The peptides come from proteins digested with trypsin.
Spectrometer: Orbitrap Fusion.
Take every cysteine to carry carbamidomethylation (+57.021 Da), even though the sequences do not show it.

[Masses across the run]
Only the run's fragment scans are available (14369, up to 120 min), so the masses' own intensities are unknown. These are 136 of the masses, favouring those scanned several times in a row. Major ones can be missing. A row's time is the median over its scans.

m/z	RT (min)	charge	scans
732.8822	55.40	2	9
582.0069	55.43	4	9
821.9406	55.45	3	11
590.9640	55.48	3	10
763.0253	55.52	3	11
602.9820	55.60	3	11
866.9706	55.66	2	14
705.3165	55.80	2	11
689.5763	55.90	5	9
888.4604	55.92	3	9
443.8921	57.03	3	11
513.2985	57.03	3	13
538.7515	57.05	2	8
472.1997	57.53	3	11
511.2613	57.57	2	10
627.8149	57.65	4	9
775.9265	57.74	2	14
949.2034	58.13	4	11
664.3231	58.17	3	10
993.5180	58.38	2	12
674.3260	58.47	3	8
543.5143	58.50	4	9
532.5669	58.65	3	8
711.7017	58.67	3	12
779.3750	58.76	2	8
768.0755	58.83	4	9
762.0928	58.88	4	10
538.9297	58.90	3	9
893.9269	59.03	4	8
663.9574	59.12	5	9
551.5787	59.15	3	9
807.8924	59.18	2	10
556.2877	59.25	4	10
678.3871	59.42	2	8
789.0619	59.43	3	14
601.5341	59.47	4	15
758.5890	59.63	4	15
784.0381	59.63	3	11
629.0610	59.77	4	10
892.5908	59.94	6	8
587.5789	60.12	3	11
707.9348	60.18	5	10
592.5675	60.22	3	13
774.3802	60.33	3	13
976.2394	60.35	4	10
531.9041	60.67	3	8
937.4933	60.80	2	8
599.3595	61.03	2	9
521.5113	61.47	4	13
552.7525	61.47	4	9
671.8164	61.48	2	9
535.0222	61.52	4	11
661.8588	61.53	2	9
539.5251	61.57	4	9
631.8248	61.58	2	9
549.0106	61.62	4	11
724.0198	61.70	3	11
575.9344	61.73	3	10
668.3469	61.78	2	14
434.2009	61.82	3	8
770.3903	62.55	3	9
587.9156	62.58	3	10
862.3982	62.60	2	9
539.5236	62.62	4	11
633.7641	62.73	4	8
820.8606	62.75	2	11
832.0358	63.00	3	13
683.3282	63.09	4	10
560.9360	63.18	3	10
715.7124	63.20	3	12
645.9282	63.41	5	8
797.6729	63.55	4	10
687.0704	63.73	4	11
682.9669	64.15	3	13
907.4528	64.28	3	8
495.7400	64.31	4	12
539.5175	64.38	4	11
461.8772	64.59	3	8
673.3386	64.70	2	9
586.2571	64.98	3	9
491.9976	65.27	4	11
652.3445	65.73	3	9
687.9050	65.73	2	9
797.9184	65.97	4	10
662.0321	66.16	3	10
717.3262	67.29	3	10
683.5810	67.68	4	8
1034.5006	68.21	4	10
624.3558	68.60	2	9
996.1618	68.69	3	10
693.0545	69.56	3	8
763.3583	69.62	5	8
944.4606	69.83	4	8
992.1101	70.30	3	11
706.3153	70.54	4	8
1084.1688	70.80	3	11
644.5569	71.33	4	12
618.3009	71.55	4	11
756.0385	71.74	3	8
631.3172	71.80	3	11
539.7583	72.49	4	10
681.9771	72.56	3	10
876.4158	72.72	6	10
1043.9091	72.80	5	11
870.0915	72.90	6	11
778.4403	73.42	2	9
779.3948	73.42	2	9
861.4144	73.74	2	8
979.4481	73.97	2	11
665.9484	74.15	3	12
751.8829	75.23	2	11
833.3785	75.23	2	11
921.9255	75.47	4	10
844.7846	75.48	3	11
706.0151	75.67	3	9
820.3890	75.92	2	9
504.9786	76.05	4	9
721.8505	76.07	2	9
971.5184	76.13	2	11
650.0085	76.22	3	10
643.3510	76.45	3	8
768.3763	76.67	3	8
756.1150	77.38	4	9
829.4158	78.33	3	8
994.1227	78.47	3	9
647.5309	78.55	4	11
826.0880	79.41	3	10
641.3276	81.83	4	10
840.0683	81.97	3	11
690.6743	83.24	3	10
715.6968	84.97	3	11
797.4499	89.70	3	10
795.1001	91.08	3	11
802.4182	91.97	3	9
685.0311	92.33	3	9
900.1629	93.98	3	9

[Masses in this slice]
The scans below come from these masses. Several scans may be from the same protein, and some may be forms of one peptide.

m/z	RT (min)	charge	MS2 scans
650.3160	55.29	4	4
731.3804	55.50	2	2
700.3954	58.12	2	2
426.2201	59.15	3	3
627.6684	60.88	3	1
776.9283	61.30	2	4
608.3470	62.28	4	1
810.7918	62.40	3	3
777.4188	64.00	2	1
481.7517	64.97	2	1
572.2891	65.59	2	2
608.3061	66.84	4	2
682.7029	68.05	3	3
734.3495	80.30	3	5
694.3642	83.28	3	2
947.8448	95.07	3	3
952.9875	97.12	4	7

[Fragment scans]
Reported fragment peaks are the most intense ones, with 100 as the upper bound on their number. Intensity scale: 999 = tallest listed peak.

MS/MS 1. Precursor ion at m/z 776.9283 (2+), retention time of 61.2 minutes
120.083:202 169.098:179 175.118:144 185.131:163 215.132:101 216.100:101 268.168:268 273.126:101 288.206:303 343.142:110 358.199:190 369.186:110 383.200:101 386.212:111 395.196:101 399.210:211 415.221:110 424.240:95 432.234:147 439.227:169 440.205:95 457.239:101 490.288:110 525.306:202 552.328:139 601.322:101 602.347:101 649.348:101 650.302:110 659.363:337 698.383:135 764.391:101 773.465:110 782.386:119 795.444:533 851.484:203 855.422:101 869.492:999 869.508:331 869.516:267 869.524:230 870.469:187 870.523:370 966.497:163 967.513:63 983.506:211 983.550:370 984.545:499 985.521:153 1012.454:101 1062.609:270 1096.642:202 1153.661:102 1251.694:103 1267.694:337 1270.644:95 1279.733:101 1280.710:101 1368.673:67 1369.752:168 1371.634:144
Peptide candidates:
  ALTNGLNPLGGIWAR	almost certain
Marked peaks: y1 at 175.118; y3 at 432.234; y5 at 602.347; y6 at 659.363; y8 at 869.492; y9 at 983.550; y10 at 1096.642; y11 at 1153.661; y12 at 1267.694; b2 at 185.131; b5 at 457.239; y9-NH3 at 966.497; b3-H2O at 268.168; b5-H2O at 439.227; b8-NH3 at 764.391

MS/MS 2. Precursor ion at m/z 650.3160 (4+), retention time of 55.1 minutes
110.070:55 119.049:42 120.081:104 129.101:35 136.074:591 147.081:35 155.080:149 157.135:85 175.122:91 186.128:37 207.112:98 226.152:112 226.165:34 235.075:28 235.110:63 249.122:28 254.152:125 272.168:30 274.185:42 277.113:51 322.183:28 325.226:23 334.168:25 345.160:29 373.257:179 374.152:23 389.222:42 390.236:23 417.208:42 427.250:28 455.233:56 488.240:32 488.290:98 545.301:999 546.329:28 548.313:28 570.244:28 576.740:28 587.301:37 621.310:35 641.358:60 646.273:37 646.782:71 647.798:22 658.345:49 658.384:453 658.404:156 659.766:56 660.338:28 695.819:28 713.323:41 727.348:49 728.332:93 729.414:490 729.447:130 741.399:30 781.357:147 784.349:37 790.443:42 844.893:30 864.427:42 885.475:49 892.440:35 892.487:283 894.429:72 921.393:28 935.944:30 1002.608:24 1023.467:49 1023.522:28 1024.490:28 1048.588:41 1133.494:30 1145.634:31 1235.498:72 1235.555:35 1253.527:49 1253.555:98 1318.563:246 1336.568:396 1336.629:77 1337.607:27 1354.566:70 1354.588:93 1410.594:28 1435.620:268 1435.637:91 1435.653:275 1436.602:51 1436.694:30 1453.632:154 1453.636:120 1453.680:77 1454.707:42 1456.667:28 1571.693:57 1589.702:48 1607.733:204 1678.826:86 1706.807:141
Peptide candidates:
  GFIHVDDHCATTVPGVYAIGDVVR	almost certain
Marked peaks: y1 at 175.122; y2 at 274.185; y3 at 373.257; y4 at 488.290; y5 at 545.301; y6 at 658.384; y7 at 729.414; y8 at 892.487; y10 at 1048.588; y11 at 1145.634; b4 at 455.233; b7 at 784.349; b10²⁺ at 576.740; b11 at 1253.527; b12 at 1354.588; b13 at 1453.636; b15 at 1607.733; b16 at 1706.807; y6-NH3 at 641.358; b12-H2O at 1336.568; b13-H2O at 1435.637; b15-H2O at 1589.702; b16-H2O²⁺ at 844.893; internal PG at 155.080; internal PGVY at 417.208; imm. H at 110.070; imm. F at 120.081; imm. Y at 136.074

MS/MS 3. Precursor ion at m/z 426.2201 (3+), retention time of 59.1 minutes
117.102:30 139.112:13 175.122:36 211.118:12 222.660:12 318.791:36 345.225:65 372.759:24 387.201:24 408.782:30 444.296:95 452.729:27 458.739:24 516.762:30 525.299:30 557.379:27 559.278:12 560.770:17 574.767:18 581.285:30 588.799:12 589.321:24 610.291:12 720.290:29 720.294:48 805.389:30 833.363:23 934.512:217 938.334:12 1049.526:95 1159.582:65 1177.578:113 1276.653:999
Peptide candidates:
  VQDPLEIVGLR + a calcium ion in place of two protons (+37.947 Da) (site open)	highly likely
Marked peaks: y1 at 175.122; y3 at 345.225; y4 at 444.296; y5 at 557.379; y8 at 934.512; y9 at 1049.526; y10 at 1177.578; b6 at 720.290; b7 at 833.363; y9-NH3²⁺ at 516.762; y10-H2O at 1159.582; p at 1276.653

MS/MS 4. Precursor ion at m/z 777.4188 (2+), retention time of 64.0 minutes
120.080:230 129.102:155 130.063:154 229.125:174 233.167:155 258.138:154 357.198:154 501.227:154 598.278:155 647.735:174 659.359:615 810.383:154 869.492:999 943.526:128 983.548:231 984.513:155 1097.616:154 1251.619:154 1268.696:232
Peptide candidates:
  ALTN(deam)GLNPLGGIWAR	about even
  ALTNGLN(deam)PLGGIWAR	about even
Marked peaks for the leading candidate: y6 at 659.359; y8 at 869.492; y9 at 983.548; y12 at 1268.696; y2-NH3 at 229.125

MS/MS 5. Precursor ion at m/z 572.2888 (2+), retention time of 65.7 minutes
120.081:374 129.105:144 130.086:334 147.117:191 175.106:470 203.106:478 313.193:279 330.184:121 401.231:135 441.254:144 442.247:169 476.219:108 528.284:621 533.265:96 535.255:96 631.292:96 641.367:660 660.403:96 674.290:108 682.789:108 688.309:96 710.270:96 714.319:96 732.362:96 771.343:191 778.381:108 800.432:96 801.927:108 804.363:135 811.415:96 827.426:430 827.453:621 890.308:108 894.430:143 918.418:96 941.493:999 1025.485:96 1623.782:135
Peptide candidates:
  TTNWLSFFK	almost certain
Marked peaks: y3 at 441.254; y4 at 528.284; y5 at 641.367; y6 at 827.453; y7 at 941.493; b2 at 203.106; y1-H2O at 129.105; y1-NH3 at 130.086; a2 at 175.106; imm. F at 120.081

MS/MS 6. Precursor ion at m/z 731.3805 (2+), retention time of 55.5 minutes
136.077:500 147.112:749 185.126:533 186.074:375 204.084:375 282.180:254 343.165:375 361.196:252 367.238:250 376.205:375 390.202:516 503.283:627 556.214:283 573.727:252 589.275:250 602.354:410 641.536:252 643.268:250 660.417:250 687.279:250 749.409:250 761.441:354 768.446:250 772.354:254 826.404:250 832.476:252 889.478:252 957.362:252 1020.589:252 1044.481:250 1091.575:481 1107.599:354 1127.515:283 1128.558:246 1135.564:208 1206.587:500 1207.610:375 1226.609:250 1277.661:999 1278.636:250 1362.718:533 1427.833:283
Peptide candidates:
  LAADDLNFVLQDK	highly likely
Marked peaks: y1 at 147.112; y3 at 390.202; y4 at 503.283; y5 at 602.354; y6 at 749.409; y9 at 1091.575; y10 at 1206.587; y11 at 1277.661; b2 at 185.126

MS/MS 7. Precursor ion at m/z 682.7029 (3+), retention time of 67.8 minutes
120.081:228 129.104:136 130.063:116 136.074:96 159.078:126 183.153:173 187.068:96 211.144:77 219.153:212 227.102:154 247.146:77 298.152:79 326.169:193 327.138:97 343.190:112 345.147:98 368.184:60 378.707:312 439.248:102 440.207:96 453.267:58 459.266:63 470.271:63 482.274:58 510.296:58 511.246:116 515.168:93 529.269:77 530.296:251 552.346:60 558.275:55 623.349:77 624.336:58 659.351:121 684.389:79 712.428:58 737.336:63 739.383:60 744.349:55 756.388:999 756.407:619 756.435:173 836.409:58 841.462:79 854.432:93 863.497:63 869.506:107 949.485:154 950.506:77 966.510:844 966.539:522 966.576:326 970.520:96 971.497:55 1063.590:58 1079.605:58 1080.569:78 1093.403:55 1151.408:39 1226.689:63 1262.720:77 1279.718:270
Peptide candidates:
  DAGTLAPEVLLPIPEAGGVAR	highly likely
Marked peaks: y5 at 459.266; y6 at 530.296; y7 at 659.351; y8 at 756.407; y8²⁺ at 378.707; y9 at 869.506; y10 at 966.539; y11 at 1079.605; b2 at 187.068; b4 at 345.147; b6 at 529.269; b9 at 854.432; y8-NH3 at 739.383; b4-H2O at 327.138; b5-H2O at 440.207; b6-H2O at 511.246; b8-H2O at 737.336; b9-H2O at 836.409; b10-H2O at 949.485; a2 at 159.078; internal PEVLL at 552.346

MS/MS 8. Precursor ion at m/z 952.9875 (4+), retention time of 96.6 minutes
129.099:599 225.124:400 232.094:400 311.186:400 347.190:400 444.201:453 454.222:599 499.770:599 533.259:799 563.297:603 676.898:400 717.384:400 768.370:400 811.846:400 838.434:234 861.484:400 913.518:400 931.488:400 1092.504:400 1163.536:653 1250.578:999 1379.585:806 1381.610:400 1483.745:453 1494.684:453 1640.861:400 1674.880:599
Peptide candidates:
  (pyro)-QKPVNTPLHLLQQLSGSLLEHLESACSQALADAEK	highly likely
Marked peaks: y3 at 347.190; y5 at 533.259; y7 at 717.384; y10 at 1092.504; y11 at 1163.536; y12 at 1250.578; y13 at 1379.585; b8 at 861.484; b9²⁺ at 499.770; b12²⁺ at 676.898; y4-H2O at 444.201; internal SGS at 232.094

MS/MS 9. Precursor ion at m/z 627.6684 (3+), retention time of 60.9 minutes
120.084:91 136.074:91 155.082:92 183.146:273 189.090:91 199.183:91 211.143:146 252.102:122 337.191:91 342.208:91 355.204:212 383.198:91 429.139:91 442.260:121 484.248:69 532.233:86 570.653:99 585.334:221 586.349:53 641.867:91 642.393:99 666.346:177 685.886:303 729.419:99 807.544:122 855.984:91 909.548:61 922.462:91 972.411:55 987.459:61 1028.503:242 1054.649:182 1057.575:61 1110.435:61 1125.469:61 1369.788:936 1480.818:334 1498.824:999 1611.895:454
Peptide candidates:
  DGPIESLDETILRPVAR	highly likely
Marked peaks: y9 at 1054.649; y10²⁺ at 585.334; y11²⁺ at 641.867; y12 at 1369.788; y13 at 1498.824; y14 at 1611.895; b4 at 383.198; y13-H2O at 1480.818; b3-H2O at 252.102; internal GP at 155.082; internal PI at 211.143

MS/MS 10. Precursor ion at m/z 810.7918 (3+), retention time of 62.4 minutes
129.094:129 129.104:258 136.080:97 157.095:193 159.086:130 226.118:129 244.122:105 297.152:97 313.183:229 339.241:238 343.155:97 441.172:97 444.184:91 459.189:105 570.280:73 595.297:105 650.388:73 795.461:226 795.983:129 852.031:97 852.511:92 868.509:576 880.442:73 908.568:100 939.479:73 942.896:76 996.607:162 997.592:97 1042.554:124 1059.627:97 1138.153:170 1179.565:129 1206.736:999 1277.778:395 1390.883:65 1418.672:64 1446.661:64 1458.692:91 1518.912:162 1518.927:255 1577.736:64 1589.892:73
Peptide candidates:
  GVSAGDQLIAGALAPIKPGNALQLR	highly likely
Marked peaks: y8 at 868.509; y9 at 996.607; y11 at 1206.736; y12 at 1277.778; y13 at 1390.883; y15 at 1518.912; y17²⁺ at 852.031; y18²⁺ at 908.568; b2 at 157.095; b3-H2O at 226.118; b4-H2O at 297.152; a2 at 129.104; internal PIK at 339.241

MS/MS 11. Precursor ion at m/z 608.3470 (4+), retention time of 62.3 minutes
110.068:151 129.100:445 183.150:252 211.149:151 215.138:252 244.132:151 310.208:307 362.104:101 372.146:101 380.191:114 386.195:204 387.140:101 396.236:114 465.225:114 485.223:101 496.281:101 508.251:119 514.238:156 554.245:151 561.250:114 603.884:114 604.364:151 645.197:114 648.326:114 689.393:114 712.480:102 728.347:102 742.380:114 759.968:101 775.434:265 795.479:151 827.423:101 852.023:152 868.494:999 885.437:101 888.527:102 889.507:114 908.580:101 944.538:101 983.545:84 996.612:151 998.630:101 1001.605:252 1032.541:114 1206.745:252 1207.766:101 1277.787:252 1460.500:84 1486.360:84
Same neutral mass as scan 10, at another charge and at about the same time. Recurring here: that scan's y8, y9, y11, y12, y17²⁺ and y18²⁺.
Peptide candidates:
  GVSAGDQLIAGALAPIKPGNALQLR	highly likely
Marked peaks: y8 at 868.494; y9 at 996.612; y11 at 1206.745; y11²⁺ at 603.884; y12 at 1277.787; y15²⁺ at 759.968; y16²⁺ at 795.479; y17²⁺ at 852.023; y18²⁺ at 908.580; b3 at 244.132; b8 at 728.347; a2 at 129.100

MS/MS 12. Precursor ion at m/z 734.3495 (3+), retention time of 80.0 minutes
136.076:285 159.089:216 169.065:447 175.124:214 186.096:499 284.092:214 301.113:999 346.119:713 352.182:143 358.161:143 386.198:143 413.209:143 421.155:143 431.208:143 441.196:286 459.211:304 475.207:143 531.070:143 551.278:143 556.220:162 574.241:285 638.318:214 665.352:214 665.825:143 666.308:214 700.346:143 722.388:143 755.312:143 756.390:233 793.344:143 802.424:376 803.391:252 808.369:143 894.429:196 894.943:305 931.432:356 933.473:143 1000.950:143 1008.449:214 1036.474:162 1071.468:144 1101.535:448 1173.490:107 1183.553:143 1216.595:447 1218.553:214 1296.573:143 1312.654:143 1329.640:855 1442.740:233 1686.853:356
Peptide candidates:
  GQDITDEILDGLEHGQWFK	highly likely
Marked peaks: y5 at 665.352; y7 at 931.432; y9 at 1101.535; y9²⁺ at 551.278; y10 at 1216.595; y11 at 1329.640; y12 at 1442.740; y15²⁺ at 894.429; b3 at 301.113; y11-NH3 at 1312.654; b3-NH3 at 284.092; internal DEI at 358.161; imm. W at 159.089

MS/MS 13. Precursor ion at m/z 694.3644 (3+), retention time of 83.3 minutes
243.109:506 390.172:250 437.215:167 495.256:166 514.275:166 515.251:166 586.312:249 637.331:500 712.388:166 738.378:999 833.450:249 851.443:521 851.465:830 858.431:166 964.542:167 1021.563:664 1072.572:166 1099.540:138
Peptide candidates:
  NQFLTLTNGAGILTSIFDR	highly likely
Marked peaks: y3 at 437.215; y5 at 637.331; y6 at 738.378; y7 at 851.465; y8 at 964.542; y9 at 1021.563; b2 at 243.109; b3 at 390.172; y7-H2O at 833.450; b11-H2O at 1099.540

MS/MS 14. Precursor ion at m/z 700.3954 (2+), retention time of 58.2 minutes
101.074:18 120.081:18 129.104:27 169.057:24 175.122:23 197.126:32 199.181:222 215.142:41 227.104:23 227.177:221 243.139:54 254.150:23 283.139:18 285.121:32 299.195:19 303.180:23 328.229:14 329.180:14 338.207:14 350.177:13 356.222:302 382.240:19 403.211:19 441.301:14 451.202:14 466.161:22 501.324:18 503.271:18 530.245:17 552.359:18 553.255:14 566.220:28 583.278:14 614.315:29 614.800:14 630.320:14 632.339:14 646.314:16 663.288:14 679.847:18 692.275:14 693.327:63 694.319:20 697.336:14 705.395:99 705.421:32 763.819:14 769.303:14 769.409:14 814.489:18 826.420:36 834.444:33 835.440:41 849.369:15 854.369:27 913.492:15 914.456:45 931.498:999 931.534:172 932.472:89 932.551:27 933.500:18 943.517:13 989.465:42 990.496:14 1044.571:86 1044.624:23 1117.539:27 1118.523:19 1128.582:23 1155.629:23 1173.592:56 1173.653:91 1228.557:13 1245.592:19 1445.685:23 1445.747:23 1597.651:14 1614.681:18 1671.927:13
Peptide candidates: no peptide assigned

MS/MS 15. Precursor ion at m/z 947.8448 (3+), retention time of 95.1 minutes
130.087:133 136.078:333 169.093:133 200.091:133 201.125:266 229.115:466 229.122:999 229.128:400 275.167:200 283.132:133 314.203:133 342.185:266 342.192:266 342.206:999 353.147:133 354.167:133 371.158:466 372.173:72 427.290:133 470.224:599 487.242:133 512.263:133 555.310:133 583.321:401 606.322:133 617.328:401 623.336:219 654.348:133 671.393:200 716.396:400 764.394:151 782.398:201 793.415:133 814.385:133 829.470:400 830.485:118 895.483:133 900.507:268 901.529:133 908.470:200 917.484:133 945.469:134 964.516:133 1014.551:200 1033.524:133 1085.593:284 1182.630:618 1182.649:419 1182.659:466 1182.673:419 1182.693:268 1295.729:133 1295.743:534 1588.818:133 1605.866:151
Peptide candidates:
  DLLLPGTDVIAQYFLPANALVGVADGAK	highly likely
Marked peaks: y3 at 275.167; y7 at 617.328; y8 at 716.396; y9 at 829.470; y10 at 900.507; y11 at 1014.551; y12 at 1085.593; y13 at 1182.649; y14 at 1295.729; y16 at 1605.866; b2 at 229.115; b3 at 342.206; y1-NH3 at 130.087; y13-NH3²⁺ at 583.321; y16-NH3 at 1588.818; a2 at 201.125; a3 at 314.203; internal PGTD at 371.158; internal PGTDV at 470.224; imm. Y at 136.078

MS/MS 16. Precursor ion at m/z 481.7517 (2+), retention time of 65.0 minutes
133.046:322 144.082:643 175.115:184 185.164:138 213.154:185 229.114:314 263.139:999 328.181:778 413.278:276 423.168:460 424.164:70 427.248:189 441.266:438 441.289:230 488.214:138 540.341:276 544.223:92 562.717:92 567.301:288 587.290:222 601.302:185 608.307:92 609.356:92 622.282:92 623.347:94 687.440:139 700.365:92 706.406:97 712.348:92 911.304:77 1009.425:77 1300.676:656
Peptide candidates:
  VIDLVCPF	highly likely
Marked peaks: y2 at 263.139; y3 at 423.168; b3 at 328.181; b4 at 441.266; b5 at 540.341; b6 at 700.365; a2 at 185.164; internal DLVC at 488.214

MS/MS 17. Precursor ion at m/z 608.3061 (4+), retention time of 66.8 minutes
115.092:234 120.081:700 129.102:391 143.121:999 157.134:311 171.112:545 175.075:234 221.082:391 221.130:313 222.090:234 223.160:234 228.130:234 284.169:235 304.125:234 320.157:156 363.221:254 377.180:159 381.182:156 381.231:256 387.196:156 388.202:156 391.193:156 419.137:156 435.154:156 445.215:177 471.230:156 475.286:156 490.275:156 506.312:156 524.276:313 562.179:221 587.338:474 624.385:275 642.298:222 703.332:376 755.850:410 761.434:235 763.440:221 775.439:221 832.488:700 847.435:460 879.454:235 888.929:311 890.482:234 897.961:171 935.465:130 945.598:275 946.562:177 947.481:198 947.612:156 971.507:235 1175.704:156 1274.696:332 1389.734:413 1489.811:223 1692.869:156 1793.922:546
Peptide candidates:
  GLGYVFTSDTDTEVIAHLLNHK	almost certain
Marked peaks: y2 at 284.169; y5 at 624.385; y6 at 761.434; y6²⁺ at 381.231; y7 at 832.488; y10²⁺ at 587.338; y12 at 1389.734; y15 at 1692.869; y16 at 1793.922; b2 at 171.112; b4 at 391.193; b5 at 490.275; y1-H2O at 129.102; y3-NH3 at 381.182; y16-NH3²⁺ at 888.929; imm. F at 120.081

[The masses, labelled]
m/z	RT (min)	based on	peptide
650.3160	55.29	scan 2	GFIHVDDHCATTVPGVYAIGDVVR
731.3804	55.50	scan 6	LAADDLNFVLQDK
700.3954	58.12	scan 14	unknown
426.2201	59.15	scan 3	VQDPLEIVGLR with a calcium ion in place of two protons (+37.947 Da) (unlocalised)
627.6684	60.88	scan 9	DGPIESLDETILRPVAR
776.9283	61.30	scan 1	ALTNGLNPLGGIWAR
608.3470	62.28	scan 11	GVSAGDQLIAGALAPIKPGNALQLR
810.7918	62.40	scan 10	GVSAGDQLIAGALAPIKPGNALQLR
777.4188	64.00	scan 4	ALTN(deam)GLNPLGGIWAR (site uncertain)
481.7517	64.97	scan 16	VIDLVCPF
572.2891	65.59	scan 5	TTNWLSFFK
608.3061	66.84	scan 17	GLGYVFTSDTDTEVIAHLLNHK
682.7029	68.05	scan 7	DAGTLAPEVLLPIPEAGGVAR
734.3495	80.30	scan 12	GQDITDEILDGLEHGQWFK
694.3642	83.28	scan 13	NQFLTLTNGAGILTSIFDR
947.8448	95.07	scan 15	DLLLPGTDVIAQYFLPANALVGVADGAK
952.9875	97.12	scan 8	(pyro)-QKPVNTPLHLLQQLSGSLLEHLESACSQALADAEK